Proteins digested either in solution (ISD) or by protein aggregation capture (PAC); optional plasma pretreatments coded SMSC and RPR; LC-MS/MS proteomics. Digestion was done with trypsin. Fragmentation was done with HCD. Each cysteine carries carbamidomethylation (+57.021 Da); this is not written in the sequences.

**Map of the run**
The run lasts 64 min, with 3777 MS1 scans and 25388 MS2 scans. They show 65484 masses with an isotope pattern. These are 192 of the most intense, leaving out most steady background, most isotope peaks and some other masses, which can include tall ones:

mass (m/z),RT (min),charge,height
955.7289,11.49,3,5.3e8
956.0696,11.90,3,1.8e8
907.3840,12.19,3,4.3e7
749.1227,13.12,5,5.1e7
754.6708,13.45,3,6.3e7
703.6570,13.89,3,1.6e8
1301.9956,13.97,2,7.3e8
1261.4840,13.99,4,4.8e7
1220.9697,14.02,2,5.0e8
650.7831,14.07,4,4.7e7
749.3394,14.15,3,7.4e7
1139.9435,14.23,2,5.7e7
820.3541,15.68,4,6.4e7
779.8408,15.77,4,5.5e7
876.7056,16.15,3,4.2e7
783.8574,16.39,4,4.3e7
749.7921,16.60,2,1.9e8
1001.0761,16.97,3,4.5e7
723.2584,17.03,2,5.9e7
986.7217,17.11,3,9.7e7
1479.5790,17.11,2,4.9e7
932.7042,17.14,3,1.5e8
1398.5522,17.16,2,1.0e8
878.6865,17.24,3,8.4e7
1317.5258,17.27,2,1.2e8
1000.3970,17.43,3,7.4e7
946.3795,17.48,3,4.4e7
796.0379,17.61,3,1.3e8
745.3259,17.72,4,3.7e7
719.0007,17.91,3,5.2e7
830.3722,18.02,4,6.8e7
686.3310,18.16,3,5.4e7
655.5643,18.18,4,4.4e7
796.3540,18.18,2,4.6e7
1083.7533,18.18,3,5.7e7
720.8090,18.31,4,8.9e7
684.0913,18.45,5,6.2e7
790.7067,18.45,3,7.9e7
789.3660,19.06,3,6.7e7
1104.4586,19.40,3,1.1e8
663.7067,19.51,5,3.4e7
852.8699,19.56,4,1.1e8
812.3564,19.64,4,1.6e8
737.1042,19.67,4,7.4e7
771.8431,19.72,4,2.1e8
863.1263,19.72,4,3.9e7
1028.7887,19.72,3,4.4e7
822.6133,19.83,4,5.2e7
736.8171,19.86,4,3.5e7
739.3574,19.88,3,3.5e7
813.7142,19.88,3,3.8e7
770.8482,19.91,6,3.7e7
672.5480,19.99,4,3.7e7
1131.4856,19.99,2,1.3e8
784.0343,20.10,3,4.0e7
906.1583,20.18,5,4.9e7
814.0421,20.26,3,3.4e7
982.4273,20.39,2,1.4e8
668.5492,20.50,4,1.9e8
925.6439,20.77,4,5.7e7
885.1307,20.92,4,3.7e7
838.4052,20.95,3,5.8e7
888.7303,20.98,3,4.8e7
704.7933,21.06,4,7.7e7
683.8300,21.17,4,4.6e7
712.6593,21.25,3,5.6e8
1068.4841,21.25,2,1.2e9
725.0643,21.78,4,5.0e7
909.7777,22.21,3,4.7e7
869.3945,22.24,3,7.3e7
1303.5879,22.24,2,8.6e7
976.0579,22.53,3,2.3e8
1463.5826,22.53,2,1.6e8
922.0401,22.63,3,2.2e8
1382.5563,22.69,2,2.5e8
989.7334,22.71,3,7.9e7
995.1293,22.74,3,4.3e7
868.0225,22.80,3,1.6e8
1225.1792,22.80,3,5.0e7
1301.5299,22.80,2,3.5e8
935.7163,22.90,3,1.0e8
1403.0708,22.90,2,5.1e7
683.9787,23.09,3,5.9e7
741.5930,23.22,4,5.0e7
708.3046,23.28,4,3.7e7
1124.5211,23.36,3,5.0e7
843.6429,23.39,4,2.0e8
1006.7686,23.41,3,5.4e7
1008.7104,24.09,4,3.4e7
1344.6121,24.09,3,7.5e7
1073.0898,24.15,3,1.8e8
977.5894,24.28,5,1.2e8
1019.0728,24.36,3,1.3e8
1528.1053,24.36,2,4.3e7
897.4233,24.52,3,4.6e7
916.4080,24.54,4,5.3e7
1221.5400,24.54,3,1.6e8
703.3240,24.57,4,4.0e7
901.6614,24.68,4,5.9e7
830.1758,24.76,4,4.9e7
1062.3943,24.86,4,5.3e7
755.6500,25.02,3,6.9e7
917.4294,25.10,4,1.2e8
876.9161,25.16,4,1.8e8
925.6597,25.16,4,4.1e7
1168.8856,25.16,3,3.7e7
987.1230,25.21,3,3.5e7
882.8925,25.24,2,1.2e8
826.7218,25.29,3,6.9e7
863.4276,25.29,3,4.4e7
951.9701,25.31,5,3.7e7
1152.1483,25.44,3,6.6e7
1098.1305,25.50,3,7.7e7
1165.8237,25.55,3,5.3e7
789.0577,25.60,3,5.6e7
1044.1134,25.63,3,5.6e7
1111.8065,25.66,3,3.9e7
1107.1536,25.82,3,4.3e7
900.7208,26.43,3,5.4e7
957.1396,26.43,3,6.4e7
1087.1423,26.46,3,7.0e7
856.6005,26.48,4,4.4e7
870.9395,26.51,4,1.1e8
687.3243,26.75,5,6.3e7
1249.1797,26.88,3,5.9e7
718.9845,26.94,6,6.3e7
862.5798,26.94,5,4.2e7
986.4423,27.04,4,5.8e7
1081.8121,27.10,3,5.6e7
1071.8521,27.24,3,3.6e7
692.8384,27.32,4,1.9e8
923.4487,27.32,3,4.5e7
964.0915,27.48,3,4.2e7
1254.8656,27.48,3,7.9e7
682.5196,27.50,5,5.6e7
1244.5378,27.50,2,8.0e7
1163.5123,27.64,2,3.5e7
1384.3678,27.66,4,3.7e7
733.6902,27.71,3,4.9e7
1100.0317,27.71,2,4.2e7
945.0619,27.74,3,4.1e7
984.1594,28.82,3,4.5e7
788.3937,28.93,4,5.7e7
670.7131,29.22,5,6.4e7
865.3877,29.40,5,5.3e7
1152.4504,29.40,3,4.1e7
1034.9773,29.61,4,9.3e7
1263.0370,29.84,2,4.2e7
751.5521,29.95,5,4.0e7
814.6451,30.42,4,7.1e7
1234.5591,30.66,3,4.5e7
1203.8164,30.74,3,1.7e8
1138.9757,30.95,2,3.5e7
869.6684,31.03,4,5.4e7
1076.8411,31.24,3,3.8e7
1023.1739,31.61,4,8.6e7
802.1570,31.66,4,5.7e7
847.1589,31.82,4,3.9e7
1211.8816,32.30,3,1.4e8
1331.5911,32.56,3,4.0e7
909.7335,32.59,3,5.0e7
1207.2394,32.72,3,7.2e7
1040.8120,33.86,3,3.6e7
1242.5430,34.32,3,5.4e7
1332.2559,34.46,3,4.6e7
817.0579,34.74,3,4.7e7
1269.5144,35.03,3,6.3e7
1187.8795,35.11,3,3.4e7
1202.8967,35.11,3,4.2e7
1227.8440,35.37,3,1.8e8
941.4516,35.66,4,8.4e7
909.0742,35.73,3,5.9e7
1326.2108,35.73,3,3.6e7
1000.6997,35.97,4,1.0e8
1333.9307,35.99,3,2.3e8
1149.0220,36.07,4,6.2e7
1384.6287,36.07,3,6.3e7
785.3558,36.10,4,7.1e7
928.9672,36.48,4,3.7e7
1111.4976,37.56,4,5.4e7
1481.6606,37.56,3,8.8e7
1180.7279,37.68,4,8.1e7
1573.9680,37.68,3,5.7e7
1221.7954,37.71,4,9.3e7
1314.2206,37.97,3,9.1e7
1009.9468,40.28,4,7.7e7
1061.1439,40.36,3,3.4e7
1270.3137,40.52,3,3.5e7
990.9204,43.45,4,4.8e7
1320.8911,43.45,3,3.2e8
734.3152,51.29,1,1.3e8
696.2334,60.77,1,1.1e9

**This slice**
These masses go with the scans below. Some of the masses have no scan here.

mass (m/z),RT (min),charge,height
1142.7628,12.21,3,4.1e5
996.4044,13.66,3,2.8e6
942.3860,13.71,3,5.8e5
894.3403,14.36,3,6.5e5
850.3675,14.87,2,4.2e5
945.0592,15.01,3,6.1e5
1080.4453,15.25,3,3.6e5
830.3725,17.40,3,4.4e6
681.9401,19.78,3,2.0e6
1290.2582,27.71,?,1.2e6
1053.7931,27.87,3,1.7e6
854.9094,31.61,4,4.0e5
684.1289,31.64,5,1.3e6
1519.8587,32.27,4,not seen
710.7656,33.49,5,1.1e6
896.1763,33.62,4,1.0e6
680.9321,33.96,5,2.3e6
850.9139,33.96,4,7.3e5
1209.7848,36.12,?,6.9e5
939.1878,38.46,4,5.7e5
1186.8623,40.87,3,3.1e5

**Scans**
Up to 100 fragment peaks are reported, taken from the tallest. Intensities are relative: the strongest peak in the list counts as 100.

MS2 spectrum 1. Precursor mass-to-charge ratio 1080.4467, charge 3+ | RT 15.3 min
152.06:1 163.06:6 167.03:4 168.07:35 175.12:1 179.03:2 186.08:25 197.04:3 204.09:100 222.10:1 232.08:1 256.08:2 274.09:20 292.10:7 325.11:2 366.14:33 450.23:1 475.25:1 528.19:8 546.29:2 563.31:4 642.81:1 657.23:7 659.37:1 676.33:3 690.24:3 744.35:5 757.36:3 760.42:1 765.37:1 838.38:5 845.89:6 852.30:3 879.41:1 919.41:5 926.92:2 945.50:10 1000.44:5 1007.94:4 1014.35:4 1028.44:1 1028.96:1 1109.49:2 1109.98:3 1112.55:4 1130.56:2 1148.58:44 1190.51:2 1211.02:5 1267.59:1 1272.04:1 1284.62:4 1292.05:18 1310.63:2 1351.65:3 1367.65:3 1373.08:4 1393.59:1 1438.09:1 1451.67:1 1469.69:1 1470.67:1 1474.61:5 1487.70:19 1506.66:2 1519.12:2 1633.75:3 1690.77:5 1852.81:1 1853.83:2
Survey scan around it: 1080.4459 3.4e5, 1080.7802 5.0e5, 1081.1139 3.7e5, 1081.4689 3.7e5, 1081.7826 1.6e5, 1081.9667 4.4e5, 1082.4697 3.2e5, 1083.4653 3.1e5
Matched peaks: 175.12 y1 +R; 450.23 y4 +SST; 563.31 y5 +I; 765.37 y7 +SD; 879.41 y8 +N; 546.29 y5-NH3; 168.07 ox HexNAc-2H2O; 186.08 ox HexNAc-H2O; 204.09 ox HexNAc; 274.09 ox NeuAc-H2O; 292.10 ox NeuAc; 366.14 ox HexHexNAc; 528.19 ox Hex2HexNAc; 642.81 Y0++; 657.23 ox HexHexNAcNeuAc; 744.35 Y1++; 845.89 Y2++; 926.92 Y3++; 1007.94 Y4++; 1284.62 Y0; 1487.70 Y1; 1690.77 Y2; 1852.81 Y3
Potential peptides: {"YKNNSDISSTR plus an N-glycan near 1955 Da; its composition is open": "90%"}

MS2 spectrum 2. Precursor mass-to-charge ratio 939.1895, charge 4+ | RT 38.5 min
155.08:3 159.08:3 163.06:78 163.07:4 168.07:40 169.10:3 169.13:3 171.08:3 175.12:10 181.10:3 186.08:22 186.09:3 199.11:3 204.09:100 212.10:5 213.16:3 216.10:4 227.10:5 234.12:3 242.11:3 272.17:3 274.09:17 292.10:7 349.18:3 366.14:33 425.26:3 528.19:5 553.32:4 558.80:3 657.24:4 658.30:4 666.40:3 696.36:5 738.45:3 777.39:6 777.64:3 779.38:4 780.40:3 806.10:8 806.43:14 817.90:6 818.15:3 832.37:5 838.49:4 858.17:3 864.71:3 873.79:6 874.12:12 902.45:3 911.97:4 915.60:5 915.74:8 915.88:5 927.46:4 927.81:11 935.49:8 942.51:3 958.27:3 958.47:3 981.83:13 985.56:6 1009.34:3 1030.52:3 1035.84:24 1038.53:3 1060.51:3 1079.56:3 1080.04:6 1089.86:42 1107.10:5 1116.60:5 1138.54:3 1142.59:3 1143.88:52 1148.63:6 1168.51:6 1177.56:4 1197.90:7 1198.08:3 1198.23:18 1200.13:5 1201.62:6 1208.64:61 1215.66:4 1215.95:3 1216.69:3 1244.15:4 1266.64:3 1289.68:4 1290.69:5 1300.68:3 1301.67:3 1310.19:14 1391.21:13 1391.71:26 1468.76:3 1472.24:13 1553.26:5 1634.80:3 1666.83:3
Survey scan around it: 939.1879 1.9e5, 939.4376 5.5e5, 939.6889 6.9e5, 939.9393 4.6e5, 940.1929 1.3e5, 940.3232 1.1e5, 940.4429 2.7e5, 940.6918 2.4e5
Matched peaks: 175.12 y1 +R; 425.26 y3 +LH; 553.32 y4 +Q; 666.40 y5 +L; 838.49 y7 +TA; 985.56 y8 +F; 1116.60 y9 +M; 558.80 y9++; 1215.66 y10 +V; 169.10 b2 +AP; 942.51 b17-H2O++; 168.07 ox HexNAc-2H2O; 186.08 ox HexNAc-H2O; 204.09 ox HexNAc; 366.14 ox HexHexNAc; 528.19 ox Hex2HexNAc; 806.10 Y1+++; 873.79 Y2+++; 927.81 Y3+++; 981.83 Y4+++; 1035.84 Y5+++; 1107.10 Y0++; 1208.64 Y1++; 1310.19 Y2++; 1391.21 Y3++; 1472.24 Y4++; 1553.26 Y5++; 213.16 int. VI; 806.43 Y1+++ iso1; 874.12 Y2+++ iso1; 1391.71 Y3++ iso1
Potential peptides: {"APPRNYSVIVMFTALQLHR, glycosylated (about 1541 Da of glycan, composition uncertain)": "90%"}

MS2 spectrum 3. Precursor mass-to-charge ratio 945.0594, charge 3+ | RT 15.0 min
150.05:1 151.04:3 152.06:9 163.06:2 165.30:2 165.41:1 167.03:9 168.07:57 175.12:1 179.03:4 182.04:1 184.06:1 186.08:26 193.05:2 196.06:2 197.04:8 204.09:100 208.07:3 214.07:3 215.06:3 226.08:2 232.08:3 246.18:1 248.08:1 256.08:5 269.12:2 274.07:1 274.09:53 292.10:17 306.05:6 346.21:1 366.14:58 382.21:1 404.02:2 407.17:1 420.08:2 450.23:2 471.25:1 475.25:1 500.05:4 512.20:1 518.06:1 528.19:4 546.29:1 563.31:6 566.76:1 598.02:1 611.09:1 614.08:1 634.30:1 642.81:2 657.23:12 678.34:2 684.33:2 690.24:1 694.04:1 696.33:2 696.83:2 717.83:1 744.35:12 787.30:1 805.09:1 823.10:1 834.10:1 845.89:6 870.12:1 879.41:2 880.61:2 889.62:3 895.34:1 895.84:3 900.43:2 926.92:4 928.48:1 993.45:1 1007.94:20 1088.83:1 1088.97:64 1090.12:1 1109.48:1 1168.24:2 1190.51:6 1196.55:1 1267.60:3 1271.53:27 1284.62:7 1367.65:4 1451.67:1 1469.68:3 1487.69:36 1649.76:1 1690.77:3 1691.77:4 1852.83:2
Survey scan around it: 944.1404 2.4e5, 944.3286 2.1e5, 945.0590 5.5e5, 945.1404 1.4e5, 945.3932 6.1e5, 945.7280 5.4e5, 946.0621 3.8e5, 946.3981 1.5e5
Matched peaks: 175.12 y1 +R; 450.23 y4 +SST; 563.31 y5 +I; 678.34 y6 +D; 879.41 y8 +NS; 546.29 y5-NH3; 168.07 ox HexNAc-2H2O; 186.08 ox HexNAc-H2O; 204.09 ox HexNAc; 274.09 ox NeuAc-H2O; 292.10 ox NeuAc; 366.14 ox HexHexNAc; 528.19 ox Hex2HexNAc; 642.81 Y0++; 657.23 ox HexHexNAcNeuAc; 744.35 Y1++; 845.89 Y2++; 926.92 Y3++; 1007.94 Y4++; 1088.97 Y5++; 1284.62 Y0; 1487.69 Y1; 1690.77 Y2; 1852.83 Y3; 1691.77 Y2 iso1
Potential peptides: {"YKNNSDISSTR plus an N-glycan near 1549 Da; its composition is open": "90%"}

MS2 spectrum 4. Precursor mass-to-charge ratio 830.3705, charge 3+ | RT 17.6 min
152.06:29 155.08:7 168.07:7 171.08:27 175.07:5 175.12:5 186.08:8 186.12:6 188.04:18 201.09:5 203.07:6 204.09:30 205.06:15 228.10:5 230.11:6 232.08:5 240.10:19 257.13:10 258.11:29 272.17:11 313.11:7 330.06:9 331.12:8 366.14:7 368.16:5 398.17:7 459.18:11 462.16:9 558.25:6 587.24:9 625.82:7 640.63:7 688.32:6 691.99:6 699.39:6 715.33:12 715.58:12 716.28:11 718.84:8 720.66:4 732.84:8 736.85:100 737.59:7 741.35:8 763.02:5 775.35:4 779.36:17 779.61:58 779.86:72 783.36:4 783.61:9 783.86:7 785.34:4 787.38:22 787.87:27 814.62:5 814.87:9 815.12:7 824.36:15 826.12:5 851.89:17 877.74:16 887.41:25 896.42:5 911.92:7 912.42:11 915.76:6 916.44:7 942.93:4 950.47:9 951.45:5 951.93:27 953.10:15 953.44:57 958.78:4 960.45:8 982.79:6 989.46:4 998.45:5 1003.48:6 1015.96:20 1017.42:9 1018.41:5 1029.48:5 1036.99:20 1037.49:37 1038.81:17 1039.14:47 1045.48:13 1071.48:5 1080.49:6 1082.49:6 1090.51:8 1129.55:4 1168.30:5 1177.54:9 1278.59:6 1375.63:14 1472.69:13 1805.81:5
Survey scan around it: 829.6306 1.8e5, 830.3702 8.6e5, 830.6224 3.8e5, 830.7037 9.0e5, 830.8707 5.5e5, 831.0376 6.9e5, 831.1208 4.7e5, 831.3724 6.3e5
Matched peaks: 175.12 y1 +R; 272.17 y2 +P; 699.39 y8; 916.44 y10 +GC; 1003.48 y11 +S; 1090.51 y12 +S; 1177.54 y13 +S; 1278.59 y14 +T; 1375.63 y15 +P; 688.32 y15++; 1472.69 y16 +P; 736.85 y16++; 787.38 y17++ +T; 851.89 y18++ +E; 887.41 y19++ +A; 951.93 y20++ +E; 1015.96 y21++ +Q; 763.02 y23+++ +QQ; 203.07 b2 +DS; 331.12 b3 +Q; 459.18 b4 +Q; 587.24 b5 +Q; 716.28 b6 +E; 1017.42 b9 +AET; 942.93 y20-H2O++; 1071.48 y22-NH3++; 313.11 b3-H2O; 175.07 a2; 824.36 precursor-H2O+++
Potential peptides: {"DSQQQEAETPPTSSSGCGGGAGKPR": "99%"}

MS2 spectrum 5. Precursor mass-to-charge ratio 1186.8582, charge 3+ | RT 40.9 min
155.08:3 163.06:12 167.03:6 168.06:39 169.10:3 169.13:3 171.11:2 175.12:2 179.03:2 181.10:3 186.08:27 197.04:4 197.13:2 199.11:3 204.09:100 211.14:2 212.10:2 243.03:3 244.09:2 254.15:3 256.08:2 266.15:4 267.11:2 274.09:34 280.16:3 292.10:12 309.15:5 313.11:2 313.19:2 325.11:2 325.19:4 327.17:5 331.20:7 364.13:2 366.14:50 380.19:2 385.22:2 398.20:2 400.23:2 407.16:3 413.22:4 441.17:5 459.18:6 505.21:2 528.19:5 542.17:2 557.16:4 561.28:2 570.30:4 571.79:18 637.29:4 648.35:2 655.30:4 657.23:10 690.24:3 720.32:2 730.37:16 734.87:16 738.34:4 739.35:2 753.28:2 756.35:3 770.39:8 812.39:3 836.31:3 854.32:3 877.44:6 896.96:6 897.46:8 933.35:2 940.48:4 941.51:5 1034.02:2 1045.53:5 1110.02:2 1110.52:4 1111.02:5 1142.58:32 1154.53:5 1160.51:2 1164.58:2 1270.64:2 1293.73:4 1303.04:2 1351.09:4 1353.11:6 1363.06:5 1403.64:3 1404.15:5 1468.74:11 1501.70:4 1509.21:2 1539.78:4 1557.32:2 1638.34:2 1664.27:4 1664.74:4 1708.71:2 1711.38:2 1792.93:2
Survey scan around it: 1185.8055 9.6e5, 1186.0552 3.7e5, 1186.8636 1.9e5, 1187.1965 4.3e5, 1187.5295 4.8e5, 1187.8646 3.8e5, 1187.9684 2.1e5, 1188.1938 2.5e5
Matched peaks: 331.20 y3 +PSK; 730.37 y7; 877.44 y8 +F; 1045.53 y10 +PA; 1142.58 y11 +P; 571.79 y11++; 1270.64 y12 +Q; 1468.74 y14 +PT; 734.87 y14++; 1539.78 y15 +A; 770.39 y15++; 1792.93 y18 +PGV; 896.96 y18++; 1353.11 y25++; 1403.64 y26++ +T; 1501.70 y28++ +PV; 557.16 b5; 753.28 b7 +PV; 854.32 b8 +T; 313.19 y3-H2O; 244.09 b3-H3PO4; 459.18 b5-H3PO4; 655.30 b7-H3PO4; 756.35 b8-H3PO4; 836.31 b8-H2O; 254.15 int. PGV; 266.15 int. PPA; 309.15 int. PTQ-H2O; 325.19 int. QPV; 327.17 int. PTQ; 364.13 int. PVS[+79.9663]; 398.20 int. APTQ; 413.22 int. PPAF; 897.46 y18++ iso1; 1404.15 y26++ iso1
Potential peptides: {"S[+79.9663]SSSQPVTPVS[+79.9663]PVWS[+79.9663]PGVAPTQPPAFPTSNPSK": "45%", "SSS[+79.9663]SQPVTPVS[+79.9663]PVWS[+79.9663]PGVAPTQPPAFPTSNPSK": "15%", "SS[+79.9663]SSQPVTPVS[+79.9663]PVWS[+79.9663]PGVAPTQPPAFPTSNPSK": "15%", "SSSS[+79.9663]QPVTPVS[+79.9663]PVWS[+79.9663]PGVAPTQPPAFPTSNPSK": "15%"}
These differ only in where the modification sits.

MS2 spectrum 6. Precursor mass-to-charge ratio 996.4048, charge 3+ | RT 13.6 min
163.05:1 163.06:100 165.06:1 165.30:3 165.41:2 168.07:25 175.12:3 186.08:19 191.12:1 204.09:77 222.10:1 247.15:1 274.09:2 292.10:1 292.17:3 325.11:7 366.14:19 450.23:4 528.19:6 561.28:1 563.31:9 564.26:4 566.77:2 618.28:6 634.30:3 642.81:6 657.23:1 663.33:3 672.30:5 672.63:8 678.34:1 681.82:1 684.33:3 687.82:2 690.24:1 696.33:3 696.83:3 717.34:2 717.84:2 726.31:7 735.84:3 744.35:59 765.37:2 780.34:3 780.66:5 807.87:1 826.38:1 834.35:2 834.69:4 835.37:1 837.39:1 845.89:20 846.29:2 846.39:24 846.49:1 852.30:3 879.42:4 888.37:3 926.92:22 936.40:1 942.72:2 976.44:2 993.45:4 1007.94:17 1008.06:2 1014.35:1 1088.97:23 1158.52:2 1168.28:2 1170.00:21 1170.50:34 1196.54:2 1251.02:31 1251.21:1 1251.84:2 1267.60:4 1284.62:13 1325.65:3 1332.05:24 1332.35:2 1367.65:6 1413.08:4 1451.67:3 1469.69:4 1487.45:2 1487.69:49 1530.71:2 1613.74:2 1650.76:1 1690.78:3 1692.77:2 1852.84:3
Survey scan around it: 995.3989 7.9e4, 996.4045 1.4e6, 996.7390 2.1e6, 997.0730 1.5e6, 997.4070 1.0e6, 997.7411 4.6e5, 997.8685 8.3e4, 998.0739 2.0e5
Matched peaks: 175.12 y1 +R; 450.23 y4 +SST; 563.31 y5 +I; 678.34 y6 +D; 765.37 y7 +S; 879.42 y8 +N; 993.45 y9 +N; 561.28 y10++ +K; 292.17 b2 +YK; 976.44 y9-NH3; 168.07 ox HexNAc-2H2O; 186.08 ox HexNAc-H2O; 204.09 ox HexNAc; 366.14 ox HexHexNAc; 528.19 ox Hex2HexNAc; 564.26 Y2+++; 618.28 Y3+++; 642.81 Y0++; 672.30 Y4+++; 726.31 Y5+++; 744.35 Y1++; 845.89 Y2++; 926.92 Y3++; 1007.94 Y4++; 1088.97 Y5++; 1284.62 Y0; 1487.69 Y1; 1690.78 Y2; 1852.84 Y3; 672.63 Y4+++ iso1; 846.39 Y2++ iso1
Potential peptides: {"YKNNSDISSTR carrying about 1703 Da of N-glycan of unsettled composition": "90%"}

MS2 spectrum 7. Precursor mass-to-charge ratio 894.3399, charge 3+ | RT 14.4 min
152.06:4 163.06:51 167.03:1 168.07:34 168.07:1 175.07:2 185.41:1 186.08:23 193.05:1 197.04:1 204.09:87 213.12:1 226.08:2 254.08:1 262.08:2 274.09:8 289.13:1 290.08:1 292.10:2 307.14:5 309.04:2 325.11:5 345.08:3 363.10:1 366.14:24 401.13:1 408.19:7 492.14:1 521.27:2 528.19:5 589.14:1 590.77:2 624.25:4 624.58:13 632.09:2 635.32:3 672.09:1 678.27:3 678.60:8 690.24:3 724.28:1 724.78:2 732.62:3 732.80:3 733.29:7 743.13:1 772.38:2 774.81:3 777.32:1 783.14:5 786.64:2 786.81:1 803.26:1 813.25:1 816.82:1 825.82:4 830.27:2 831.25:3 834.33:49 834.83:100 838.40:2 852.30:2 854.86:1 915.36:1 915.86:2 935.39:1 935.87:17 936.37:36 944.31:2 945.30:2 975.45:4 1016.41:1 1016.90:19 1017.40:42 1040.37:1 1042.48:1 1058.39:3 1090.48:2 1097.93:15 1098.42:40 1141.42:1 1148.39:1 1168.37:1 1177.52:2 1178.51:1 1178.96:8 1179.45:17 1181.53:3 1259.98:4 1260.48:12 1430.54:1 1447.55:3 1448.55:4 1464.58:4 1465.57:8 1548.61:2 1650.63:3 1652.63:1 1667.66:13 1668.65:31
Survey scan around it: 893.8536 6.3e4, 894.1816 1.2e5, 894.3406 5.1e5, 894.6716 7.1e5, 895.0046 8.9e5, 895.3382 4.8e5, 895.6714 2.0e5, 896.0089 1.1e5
Matched peaks: 307.14 y2 +CK; 408.19 y3 +T; 521.27 y4 +I; 635.32 y5 +N; 772.38 y6 +H; 363.10 b3 +DSC; 492.14 b4 +E; 830.27 b7 +SNH; 944.31 b8 +N; 289.13 y2-H2O; 345.08 b3-H2O; 813.25 b7-NH3; 1040.37 b9-NH3; 1141.42 b10-NH3; 175.07 a2; 168.07 ox HexNAc-2H2O; 186.08 ox HexNAc-H2O; 204.09 ox HexNAc; 366.14 ox HexHexNAc; 528.19 ox Hex2HexNAc; 624.25 Y2+++; 678.27 Y3+++; 732.80 Y0++; 834.33 Y1++; 935.87 Y2++; 1016.90 Y3++; 1097.93 Y4++; 1178.96 Y5++; 1464.58 Y0; 1667.66 Y1; 262.08 int. TC; 290.08 int. CE; 936.37 Y2++ iso1; 1017.40 Y3++ iso1; 1179.45 Y5++ iso1
Potential peptides: {"DSCESNHNITCK with an N-glycan of about 1216 Da, composition not settled": "90%"}

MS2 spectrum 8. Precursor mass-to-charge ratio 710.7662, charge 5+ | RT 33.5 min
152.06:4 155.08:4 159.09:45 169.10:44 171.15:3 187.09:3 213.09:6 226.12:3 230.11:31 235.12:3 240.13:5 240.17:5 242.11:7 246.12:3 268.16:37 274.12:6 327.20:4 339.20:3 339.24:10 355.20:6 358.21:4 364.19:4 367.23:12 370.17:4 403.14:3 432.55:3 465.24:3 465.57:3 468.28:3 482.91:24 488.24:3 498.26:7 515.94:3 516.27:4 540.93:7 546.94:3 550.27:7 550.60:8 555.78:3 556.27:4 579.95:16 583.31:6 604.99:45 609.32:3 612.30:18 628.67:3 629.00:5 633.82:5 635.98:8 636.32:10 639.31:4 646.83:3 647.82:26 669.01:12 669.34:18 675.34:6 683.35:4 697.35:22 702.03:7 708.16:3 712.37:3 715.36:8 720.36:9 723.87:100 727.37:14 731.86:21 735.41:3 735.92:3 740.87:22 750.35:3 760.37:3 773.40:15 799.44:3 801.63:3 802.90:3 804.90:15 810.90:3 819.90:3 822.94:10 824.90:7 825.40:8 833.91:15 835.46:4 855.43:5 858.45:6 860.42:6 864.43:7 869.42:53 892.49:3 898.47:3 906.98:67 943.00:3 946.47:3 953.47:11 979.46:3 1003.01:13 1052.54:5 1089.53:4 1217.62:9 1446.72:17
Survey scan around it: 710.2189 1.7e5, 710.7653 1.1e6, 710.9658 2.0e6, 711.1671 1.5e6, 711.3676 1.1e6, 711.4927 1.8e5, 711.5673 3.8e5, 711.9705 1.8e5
Matched peaks: 230.11 y2 +PN; 358.21 y3 +K; 727.37 y7; 364.19 y7++; 864.43 y8 +H; 979.46 y9 +D; 646.83 y12++ +SLI; 675.34 y13++ +G; 1446.72 y14 +P; 723.87 y14++; 482.91 y14+++; 773.40 y15++ +V; 515.94 y15+++; 822.94 y16++ +V; 858.45 y17++ +A; 906.98 y18++ +P; 604.99 y18+++; 628.67 y19+++ +A; 892.49 b8; 612.30 b11++ +GCN; 647.82 b12++ +A; 697.35 b13++ +V; 465.24 b13+++; 740.87 b14++ +S; 833.91 b15++ +W; 556.27 b15+++; 869.42 b16++ +A; 579.95 b16+++; 953.47 b18++ +PA; 635.98 b18+++; 1003.01 b19++ +V; 669.01 b19+++; 1052.54 b20++ +V; 702.03 b20+++; 213.09 y2-NH3; 715.36 y14-NH3++; 898.47 y18-NH3++; 339.20 b3-NH3; 639.31 b12-NH3++; 731.86 b14-H2O++; 824.90 b15-H2O++; 860.42 b16-H2O++; 155.08 int. PG; 169.10 int. AP; 235.12 int. HP; 240.13 int. APA; 242.11 int. PGS; 246.12 int. SW-CO; 268.16 int. PAV; 274.12 int. SW; 355.20 int. PGSL; 367.23 int. PAVV; 370.17 int. PSGQ; 403.14 int. GCNA; 468.28 int. PGSLI; 498.26 int. PSGQK; 583.31 int. PGSLID; 159.09 Imm-W; 465.57 b13+++ iso1; 516.27 y15+++ iso1; 629.00 y19+++ iso1; 636.32 b18+++ iso1; 669.34 b19+++ iso1; 825.40 b15-H2O++ iso1
Potential peptides: {"KINNAHTIGCNAVSWAPAVVPGSLIDHPSGQKPN": "99%"}

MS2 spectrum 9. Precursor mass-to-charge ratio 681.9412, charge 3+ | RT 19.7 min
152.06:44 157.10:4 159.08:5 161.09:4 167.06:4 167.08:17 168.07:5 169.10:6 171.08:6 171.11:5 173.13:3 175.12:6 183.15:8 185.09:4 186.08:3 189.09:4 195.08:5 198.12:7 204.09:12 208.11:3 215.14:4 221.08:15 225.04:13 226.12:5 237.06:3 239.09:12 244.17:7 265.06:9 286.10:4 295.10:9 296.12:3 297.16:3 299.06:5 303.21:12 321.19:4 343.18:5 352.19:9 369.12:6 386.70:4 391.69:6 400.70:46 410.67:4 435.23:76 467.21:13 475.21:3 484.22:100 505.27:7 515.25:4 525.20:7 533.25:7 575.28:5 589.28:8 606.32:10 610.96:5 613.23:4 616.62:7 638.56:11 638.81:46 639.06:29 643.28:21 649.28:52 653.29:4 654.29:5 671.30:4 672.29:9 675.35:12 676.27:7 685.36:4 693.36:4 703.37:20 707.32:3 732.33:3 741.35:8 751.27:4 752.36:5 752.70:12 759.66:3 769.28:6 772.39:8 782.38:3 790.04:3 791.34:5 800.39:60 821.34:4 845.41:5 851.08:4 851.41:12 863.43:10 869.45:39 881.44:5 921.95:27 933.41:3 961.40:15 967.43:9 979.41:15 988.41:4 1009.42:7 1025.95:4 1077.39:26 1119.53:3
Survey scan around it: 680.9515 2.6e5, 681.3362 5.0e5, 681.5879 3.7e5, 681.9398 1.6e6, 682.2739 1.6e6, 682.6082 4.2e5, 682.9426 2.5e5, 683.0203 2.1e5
Matched peaks: 303.21 y2 +RK; 505.27 y4 +SD; 606.32 y5 +T; 703.37 y6 +P; 352.19 y6++; 967.43 y8 +PS[+79.9663]; 484.22 y8++; 589.28 y10++ +PI; 189.09 b2 +TS; 1077.39 b9; 685.36 y6-H2O; 343.18 y6-H2O++; 772.39 y7-H3PO4; 386.70 y7-H3PO4++; 869.45 y8-H3PO4; 435.23 y8-H3PO4++; 475.21 y8-H2O++; 171.08 b2-H2O; 515.25 b5-H2O; 769.28 b7-H3PO4; 979.41 b9-H3PO4; 161.09 a2; 649.28 precursor-H3PO4+++
Potential peptides: {"TSSKES[+79.9663]S[+79.9663]PIPS[+79.9663]PTSDRK": "30%", "TSS[+79.9663]KESS[+79.9663]PIPS[+79.9663]PTSDRK": "30%", "TSS[+79.9663]KES[+79.9663]SPIPS[+79.9663]PTSDRK": "10%", "T[+79.9663]SSKESS[+79.9663]PIPS[+79.9663]PTSDRK": "10%"}
These differ only in where the modification sits.

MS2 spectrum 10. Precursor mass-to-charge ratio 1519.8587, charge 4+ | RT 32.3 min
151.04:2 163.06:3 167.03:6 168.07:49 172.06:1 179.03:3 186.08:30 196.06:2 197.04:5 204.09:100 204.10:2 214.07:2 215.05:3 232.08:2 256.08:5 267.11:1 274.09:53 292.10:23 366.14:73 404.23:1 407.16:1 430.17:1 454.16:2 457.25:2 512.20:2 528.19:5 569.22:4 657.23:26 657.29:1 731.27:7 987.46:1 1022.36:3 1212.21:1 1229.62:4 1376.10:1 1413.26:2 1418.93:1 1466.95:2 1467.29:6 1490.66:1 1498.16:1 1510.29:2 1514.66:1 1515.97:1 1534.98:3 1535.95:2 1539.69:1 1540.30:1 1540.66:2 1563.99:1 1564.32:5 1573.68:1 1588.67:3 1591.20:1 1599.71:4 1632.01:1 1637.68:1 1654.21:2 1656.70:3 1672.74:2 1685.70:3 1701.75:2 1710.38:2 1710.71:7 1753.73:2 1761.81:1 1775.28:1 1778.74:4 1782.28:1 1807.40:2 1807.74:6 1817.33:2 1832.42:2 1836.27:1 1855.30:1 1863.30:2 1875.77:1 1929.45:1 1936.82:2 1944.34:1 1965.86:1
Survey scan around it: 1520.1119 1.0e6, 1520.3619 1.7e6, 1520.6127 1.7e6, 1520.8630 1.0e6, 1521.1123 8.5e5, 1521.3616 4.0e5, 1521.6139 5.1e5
Matched peaks: 404.23 y3 +WAK; 1761.81 y15; 267.11 b2 +EH; 430.17 b3 +Y; 657.29 b5 +NL; 987.46 b9; 1807.74 b16; 168.07 ox HexNAc-2H2O; 186.08 ox HexNAc-H2O; 204.09 ox HexNAc; 274.09 ox NeuAc-H2O; 292.10 ox NeuAc; 366.14 ox HexHexNAc; 512.20 ox HexHexNAcFuc; 528.19 ox Hex2HexNAc; 657.23 ox HexHexNAcNeuAc; 1498.16 Y0++; 1599.71 Y1++; 1672.74 Y1+Fuc++; 1782.28 Y3++; 1863.30 Y4++; 1944.34 Y5++
Potential peptides: {"EHYN[+3081.0947]LSAATCSPGQMCGHYTQVVWAK": "90%"}

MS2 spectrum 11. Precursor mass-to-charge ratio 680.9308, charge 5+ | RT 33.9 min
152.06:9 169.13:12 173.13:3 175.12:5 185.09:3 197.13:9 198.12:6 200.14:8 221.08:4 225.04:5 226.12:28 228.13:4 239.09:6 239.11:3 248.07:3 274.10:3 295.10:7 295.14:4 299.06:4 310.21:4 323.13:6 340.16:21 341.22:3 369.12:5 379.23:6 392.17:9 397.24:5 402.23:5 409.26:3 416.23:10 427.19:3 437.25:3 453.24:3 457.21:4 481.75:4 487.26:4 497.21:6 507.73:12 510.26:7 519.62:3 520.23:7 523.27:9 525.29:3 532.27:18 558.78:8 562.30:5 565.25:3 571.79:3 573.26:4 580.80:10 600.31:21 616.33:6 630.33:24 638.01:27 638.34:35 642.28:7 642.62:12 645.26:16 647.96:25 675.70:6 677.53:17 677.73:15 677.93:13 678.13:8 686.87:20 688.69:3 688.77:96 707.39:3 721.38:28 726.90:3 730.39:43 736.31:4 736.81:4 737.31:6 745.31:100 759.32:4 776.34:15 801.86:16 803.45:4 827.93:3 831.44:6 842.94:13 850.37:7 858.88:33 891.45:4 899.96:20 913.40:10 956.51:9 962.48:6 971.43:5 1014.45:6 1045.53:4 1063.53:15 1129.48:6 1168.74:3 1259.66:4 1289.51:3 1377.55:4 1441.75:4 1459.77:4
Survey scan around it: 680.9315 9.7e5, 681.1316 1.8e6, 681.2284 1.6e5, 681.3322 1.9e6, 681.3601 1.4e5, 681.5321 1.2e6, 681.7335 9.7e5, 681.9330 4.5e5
Matched peaks: 175.12 y1 +R; 392.17 y3 +GC; 520.23 y4 +Q; 776.34 y6 +QQ; 913.40 y7 +H; 457.21 y7++; 1014.45 y8 +T; 507.73 y8++; 1129.48 y9 +D; 565.25 y9++; 1289.51 y10 +C; 645.26 y10++; 688.77 y11++ +S; 745.31 y12++ +L; 497.21 y12+++; 801.86 y13++ +L; 858.88 y14++ +N; 971.43 y16++ +PQ; 647.96 y16+++; 437.25 b4; 831.44 b8; 416.23 b8++; 962.48 b9 +M; 481.75 b9++; 1063.53 b10 +T; 532.27 b10++; 580.80 b11++ +P; 1259.66 b12 +V; 630.33 b12++; 686.87 b13++ +L; 1459.77 b14 +S; 730.39 b14++; 487.26 b14+++; 842.94 b16++ +PQ; 562.30 b16+++; 899.96 b17++ +N; 600.31 b17+++; 956.51 b18++ +L; 638.01 b18+++; 675.70 b19+++ +L; 759.32 y6-NH3; 736.31 y12-H2O++; 736.81 y12-NH3++; 850.37 y14-NH3++; 1045.53 b10-H2O; 523.27 b10-H2O++; 571.79 b11-H2O++; 1441.75 b14-H2O; 721.38 b14-H2O++; 891.45 b17-NH3++; 409.26 a4; 803.45 a8; 677.53 precursor-NH3^5; 169.13 int. PV-CO; 185.09 int. SP; 197.13 int. PV; 198.12 int. PQ-CO; 200.14 int. NL-CO; 226.12 int. PQ; 228.13 int. NL; 239.11 int. TH; 248.07 int. SC; 310.21 int. PVL; 340.16 int. PQN; 341.22 int. NLL; 397.24 int. PVLS; 427.19 int. SPQN; 453.24 int. PQNL; 638.34 b18+++ iso1; 677.73 precursor-NH3^5 iso1; 677.93 precursor-NH3^5 iso2; 678.13 precursor-NH3^5 iso3; 737.31 y12-NH3++ iso1
Potential peptides: {"VSIHSLGHMTPVLSPQNLLSCDTHQQQGCR": "99%"}

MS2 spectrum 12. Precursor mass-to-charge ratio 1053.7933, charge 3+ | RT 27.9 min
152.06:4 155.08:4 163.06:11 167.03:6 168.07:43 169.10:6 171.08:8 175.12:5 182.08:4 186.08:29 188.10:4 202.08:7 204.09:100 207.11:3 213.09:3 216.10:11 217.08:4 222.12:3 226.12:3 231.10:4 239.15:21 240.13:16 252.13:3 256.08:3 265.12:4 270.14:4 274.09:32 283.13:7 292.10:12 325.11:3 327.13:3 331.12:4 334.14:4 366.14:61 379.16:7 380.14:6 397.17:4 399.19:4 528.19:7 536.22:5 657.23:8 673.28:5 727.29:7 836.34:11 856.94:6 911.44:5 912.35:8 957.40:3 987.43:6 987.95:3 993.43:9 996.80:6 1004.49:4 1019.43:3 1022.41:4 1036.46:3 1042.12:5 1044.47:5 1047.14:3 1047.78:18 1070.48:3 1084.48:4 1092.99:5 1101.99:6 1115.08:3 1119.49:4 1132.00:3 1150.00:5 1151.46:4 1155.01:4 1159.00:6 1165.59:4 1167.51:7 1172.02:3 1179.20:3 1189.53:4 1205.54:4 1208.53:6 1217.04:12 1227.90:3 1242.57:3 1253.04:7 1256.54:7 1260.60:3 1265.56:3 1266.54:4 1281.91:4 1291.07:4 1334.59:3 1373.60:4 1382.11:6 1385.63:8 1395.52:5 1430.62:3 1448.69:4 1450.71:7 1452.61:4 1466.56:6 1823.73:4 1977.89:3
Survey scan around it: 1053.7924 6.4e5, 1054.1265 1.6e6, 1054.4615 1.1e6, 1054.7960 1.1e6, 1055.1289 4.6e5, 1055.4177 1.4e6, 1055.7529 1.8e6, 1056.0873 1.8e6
Matched peaks: 182.08 y1 +Y; 283.13 y2 +T; 397.17 y3 +N; 727.29 y6 +NSE; 957.40 y8 +MV; 1260.60 b12; 987.43 b18++; 1101.99 b20++ +QT; 1167.51 b21++ +M; 1217.04 b22++ +V; 1382.11 b25++ +NSE; 265.12 y2-H2O; 379.16 y3-H2O; 380.14 y3-NH3; 239.15 b2-H2O; 240.13 b2-NH3; 169.10 b3-NH3++; 1070.48 b10-H2O; 1242.57 b12-H2O; 1092.99 b20-H2O++; 1159.00 b21-NH3++; 1208.53 b22-NH3++; 1265.56 b23-NH3++; 1373.60 b25-NH3++; 1430.62 b26-NH3++; 1047.78 precursor-H2O+++; 252.13 int. PAT-H2O; 270.14 int. PAT; 331.12 int. NSE; 399.19 int. PATE
Potential peptides: {"QKPATETSMNTASHSLCEQTMVNSENTY": "90%"}

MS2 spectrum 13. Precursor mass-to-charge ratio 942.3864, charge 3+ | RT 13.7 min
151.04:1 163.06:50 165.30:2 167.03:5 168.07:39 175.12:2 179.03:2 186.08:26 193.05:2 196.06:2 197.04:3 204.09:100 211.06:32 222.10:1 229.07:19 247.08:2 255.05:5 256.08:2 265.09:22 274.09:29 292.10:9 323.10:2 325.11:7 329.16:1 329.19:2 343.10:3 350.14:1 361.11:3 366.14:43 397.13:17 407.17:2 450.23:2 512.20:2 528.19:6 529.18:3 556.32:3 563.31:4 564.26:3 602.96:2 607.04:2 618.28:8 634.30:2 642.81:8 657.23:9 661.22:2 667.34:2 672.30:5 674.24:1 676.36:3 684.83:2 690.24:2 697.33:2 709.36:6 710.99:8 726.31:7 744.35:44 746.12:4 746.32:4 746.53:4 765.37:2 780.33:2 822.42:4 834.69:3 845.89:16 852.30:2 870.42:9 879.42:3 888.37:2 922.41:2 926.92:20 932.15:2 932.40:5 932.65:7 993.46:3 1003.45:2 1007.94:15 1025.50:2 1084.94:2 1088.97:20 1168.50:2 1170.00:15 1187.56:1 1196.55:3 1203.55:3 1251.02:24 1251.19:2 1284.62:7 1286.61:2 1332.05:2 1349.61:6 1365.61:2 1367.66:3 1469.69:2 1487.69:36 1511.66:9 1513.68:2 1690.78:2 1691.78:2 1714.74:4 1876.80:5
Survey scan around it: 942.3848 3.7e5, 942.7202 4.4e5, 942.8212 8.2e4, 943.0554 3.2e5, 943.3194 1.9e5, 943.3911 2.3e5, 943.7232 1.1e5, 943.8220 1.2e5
Matched peaks: 175.12 y1 +R; 450.23 y4 +SST; 563.31 y5 +I; 765.37 y7 +SD; 879.42 y8 +N; 993.46 y9 +N; 168.07 ox HexNAc-2H2O; 186.08 ox HexNAc-H2O; 204.09 ox HexNAc; 366.14 ox HexHexNAc; 528.19 ox Hex2HexNAc; 564.26 Y2+++; 618.28 Y3+++; 642.81 Y0++; 672.30 Y4+++; 726.31 Y5+++; 744.35 Y1++; 845.89 Y2++; 926.92 Y3++; 1007.94 Y4++; 1088.97 Y5++; 1284.62 Y0; 1487.69 Y1; 1690.78 Y2; 1691.78 Y2 iso1
Potential peptides: {"YKNNSDISSTR, glycosylated (about 1541 Da of glycan, composition uncertain)": "90%"}

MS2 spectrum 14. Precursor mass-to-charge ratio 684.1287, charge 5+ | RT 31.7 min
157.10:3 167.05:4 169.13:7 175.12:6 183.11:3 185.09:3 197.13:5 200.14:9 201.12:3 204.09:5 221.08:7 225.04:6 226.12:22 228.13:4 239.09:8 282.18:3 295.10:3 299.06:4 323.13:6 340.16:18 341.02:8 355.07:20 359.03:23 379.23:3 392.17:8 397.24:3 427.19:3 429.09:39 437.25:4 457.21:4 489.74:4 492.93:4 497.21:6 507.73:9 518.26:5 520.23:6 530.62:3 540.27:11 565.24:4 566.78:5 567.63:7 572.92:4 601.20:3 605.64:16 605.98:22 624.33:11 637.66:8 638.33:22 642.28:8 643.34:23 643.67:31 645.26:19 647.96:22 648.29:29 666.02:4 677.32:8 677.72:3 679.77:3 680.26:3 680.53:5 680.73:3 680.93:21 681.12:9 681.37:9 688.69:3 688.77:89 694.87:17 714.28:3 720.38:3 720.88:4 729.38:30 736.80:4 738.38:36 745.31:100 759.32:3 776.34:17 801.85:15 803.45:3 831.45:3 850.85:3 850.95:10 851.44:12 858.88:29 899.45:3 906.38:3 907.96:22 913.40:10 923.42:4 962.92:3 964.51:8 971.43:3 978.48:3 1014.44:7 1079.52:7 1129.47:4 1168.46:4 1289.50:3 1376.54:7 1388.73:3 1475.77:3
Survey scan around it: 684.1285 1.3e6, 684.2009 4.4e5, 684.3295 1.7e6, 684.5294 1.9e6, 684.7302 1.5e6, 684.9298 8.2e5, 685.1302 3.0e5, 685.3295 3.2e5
Compared with scan 11, this peptide measures about 15.99 Da heavier. Recurring here: that scan's y10++, y11++, y12++, y12+++, y13++, y14++, y16++ and y16+++. Shifted by that mass, divided by the ion's charge: that scan's b9 to 978.48, b9++ to 489.74, b10 to 1079.52, b10++ to 540.27, b12++ to 638.33.
Matched peaks: 175.12 y1 +R; 392.17 y3 +GC; 520.23 y4 +Q; 648.29 y5 +Q; 776.34 y6 +Q; 913.40 y7 +H; 457.21 y7++; 1014.44 y8 +T; 507.73 y8++; 1129.47 y9 +D; 565.24 y9++; 1289.50 y10 +C; 645.26 y10++; 1376.54 y11 +S; 688.77 y11++; 745.31 y12++ +L; 497.21 y12+++; 801.85 y13++ +L; 858.88 y14++ +N; 572.92 y14+++; 971.43 y16++ +PQ; 647.96 y16+++; 437.25 b4; 831.45 b8; 978.48 b9 +M[+15.9949]; 489.74 b9++; 1079.52 b10 +T; 540.27 b10++; 638.33 b12++ +PV; 1388.73 b13 +L; 694.87 b13++; 1475.77 b14 +S; 738.38 b14++; 850.95 b16++ +PQ; 567.63 b16+++; 907.96 b17++ +N; 605.64 b17+++; 964.51 b18++ +L; 643.34 b18+++; 759.32 y6-NH3; 679.77 y11-H2O++; 680.26 y11-NH3++; 736.80 y12-NH3++; 962.92 y16-NH3++; 282.18 b3-H2O; 729.38 b14-H2O++; 899.45 b17-NH3++; 803.45 a8; 680.53 precursor-H2O^5; 680.73 precursor-NH3^5; 157.10 int. SP-CO; 169.13 int. PV-CO; 183.11 int. SI-H2O; 185.09 int. SP; 197.13 int. PV; 200.14 int. NL-CO; 201.12 int. SI; 226.12 int. PQ; 228.13 int. NL; 340.16 int. PQN; 397.24 int. PVLS; 427.19 int. SPQN; 605.98 b17+++ iso1; 643.67 b18+++ iso1; 851.44 b16++ iso1
Potential peptides: {"VSIHSLGHM[+15.9949]TPVLSPQNLLSCDTHQQQGCR": "99%"}

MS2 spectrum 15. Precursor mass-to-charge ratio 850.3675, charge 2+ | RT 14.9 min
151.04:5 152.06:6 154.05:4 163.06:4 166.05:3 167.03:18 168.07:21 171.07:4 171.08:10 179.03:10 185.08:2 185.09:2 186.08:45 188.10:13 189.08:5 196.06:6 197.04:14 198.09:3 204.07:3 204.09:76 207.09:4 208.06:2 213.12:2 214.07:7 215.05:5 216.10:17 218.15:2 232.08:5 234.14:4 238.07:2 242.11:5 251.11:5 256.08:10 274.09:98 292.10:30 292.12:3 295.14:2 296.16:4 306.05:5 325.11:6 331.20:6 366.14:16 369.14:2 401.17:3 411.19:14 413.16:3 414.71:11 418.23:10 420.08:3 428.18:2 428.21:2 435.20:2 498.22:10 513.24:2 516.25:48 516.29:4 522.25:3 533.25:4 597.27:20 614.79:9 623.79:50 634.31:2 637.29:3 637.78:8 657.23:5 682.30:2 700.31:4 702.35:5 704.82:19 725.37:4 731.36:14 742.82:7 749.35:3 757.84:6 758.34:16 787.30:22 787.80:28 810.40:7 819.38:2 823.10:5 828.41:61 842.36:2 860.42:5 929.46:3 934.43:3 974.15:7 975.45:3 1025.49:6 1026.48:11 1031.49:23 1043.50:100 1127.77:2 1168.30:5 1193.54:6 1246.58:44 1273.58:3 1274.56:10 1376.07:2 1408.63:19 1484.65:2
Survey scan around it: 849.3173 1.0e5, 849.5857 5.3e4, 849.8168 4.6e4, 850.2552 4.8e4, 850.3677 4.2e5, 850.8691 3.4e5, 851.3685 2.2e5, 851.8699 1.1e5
Matched peaks: 234.14 y2 +SK; 331.20 y3 +P; 418.23 y4 +S; 533.25 y5 +D; 634.31 y6 +T; 731.36 y7 +P; 828.41 y8 +P; 414.71 y8++; 929.46 y9 +T; 216.10 b2 +NT; 810.40 y8-H2O; 198.09 b2-H2O; 295.14 b3-H2O; 188.10 a2; 168.07 ox HexNAc-2H2O; 186.08 ox HexNAc-H2O; 204.09 ox HexNAc; 274.09 ox NeuAc-H2O; 292.10 ox NeuAc; 366.14 ox HexHexNAc; 522.25 Y0++; 623.79 Y1++; 657.23 ox HexHexNAcNeuAc; 1043.50 Y0; 1246.58 Y1; 185.09 int. SP; 296.16 int. TPP; 401.17 int. PTDS; 411.19 int. PPTD; 498.22 int. PPTDS
Potential peptides: {"NTPPTDSPSK and O-linked sugar of composition HexNAc1Hex1NeuAc1 (+656.228 Da), position not fixed by the fragments": "90%"}

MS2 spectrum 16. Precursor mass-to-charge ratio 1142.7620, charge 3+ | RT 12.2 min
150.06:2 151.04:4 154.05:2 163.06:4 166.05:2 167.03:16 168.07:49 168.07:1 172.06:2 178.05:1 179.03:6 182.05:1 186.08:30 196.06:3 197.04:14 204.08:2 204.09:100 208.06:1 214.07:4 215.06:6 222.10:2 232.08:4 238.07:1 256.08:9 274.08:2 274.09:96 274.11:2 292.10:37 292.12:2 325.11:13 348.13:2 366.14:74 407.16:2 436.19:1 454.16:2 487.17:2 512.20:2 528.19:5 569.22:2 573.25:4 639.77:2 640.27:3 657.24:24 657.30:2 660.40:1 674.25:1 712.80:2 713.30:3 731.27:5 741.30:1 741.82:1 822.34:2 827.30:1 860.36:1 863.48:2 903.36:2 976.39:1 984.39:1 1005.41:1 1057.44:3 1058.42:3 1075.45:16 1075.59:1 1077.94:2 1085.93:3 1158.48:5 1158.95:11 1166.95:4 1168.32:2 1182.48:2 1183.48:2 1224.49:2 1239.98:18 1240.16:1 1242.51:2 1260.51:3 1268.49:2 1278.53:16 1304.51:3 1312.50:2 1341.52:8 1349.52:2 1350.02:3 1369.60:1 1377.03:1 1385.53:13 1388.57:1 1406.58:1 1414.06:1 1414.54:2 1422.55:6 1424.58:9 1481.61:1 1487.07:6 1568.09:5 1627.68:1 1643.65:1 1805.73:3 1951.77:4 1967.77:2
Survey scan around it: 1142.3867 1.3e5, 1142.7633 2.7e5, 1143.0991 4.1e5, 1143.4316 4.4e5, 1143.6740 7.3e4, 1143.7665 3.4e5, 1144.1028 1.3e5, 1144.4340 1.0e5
Matched peaks: 436.19 y3 +CEK; 573.25 y4 +H; 860.36 y7 +TGE; 640.27 b6; 741.30 y6-H2O; 168.07 ox HexNAc-2H2O; 186.08 ox HexNAc-H2O; 204.09 ox HexNAc; 274.09 ox NeuAc-H2O; 292.10 ox NeuAc; 366.14 ox HexHexNAc; 512.20 ox HexHexNAcFuc; 528.19 ox Hex2HexNAc; 639.77 Y1++; 657.24 ox HexHexNAcNeuAc; 712.80 Y1+Fuc++; 822.34 Y3++; 903.36 Y4++; 984.39 Y5++; 1075.45 Y0; 1278.53 Y1; 1424.58 Y1+Fuc; 1481.61 Y2; 1627.68 Y2+Fuc; 1643.65 Y3; 1805.73 Y4; 1967.77 Y5; 713.30 Y1+Fuc++ iso1
Potential peptides: {"N[+2350.8304]TTGEHCEK": "90%"}

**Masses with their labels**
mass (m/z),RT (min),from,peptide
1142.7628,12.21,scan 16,N[+2350.8304]TTGEHCEK
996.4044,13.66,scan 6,YKNNSDISSTR plus an N-glycan near 1703 Da; its composition is open
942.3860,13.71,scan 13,"YKNNSDISSTR, glycosylated (about 1541 Da of glycan, composition uncertain)"
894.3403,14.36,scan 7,DSCESNHNITCK plus an N-glycan near 1216 Da; its composition is open
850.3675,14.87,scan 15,NTPPTDSPSK + O-linked sugar of composition HexNAc1Hex1NeuAc1 (+656.228 Da) (site open)
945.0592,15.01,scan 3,YKNNSDISSTR carrying about 1549 Da of N-glycan of unsettled composition
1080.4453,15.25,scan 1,"YKNNSDISSTR, glycosylated (about 1955 Da of glycan, composition uncertain)"
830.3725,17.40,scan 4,DSQQQEAETPPTSSSGCGGGAGKPR
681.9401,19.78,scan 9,TSSKES[+79.9663]S[+79.9663]PIPS[+79.9663]PTSDRK (only a guess)
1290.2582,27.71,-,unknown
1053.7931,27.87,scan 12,QKPATETSMNTASHSLCEQTMVNSENTY
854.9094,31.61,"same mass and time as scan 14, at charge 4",VSIHSLGHM[+15.9949]TPVLSPQNLLSCDTHQQQGCR
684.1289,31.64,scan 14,VSIHSLGHM[+15.9949]TPVLSPQNLLSCDTHQQQGCR
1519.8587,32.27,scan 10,EHYN[+3081.0947]LSAATCSPGQMCGHYTQVVWAK
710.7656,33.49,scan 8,KINNAHTIGCNAVSWAPAVVPGSLIDHPSGQKPN
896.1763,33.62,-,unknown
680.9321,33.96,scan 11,VSIHSLGHMTPVLSPQNLLSCDTHQQQGCR
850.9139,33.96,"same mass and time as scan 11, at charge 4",VSIHSLGHMTPVLSPQNLLSCDTHQQQGCR
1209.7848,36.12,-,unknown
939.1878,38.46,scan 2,APPRNYSVIVMFTALQLHR plus an N-glycan near 1541 Da; its composition is open
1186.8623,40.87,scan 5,S[+79.9663]SSSQPVTPVS[+79.9663]PVWS[+79.9663]PGVAPTQPPAFPTSNPSK (site uncertain)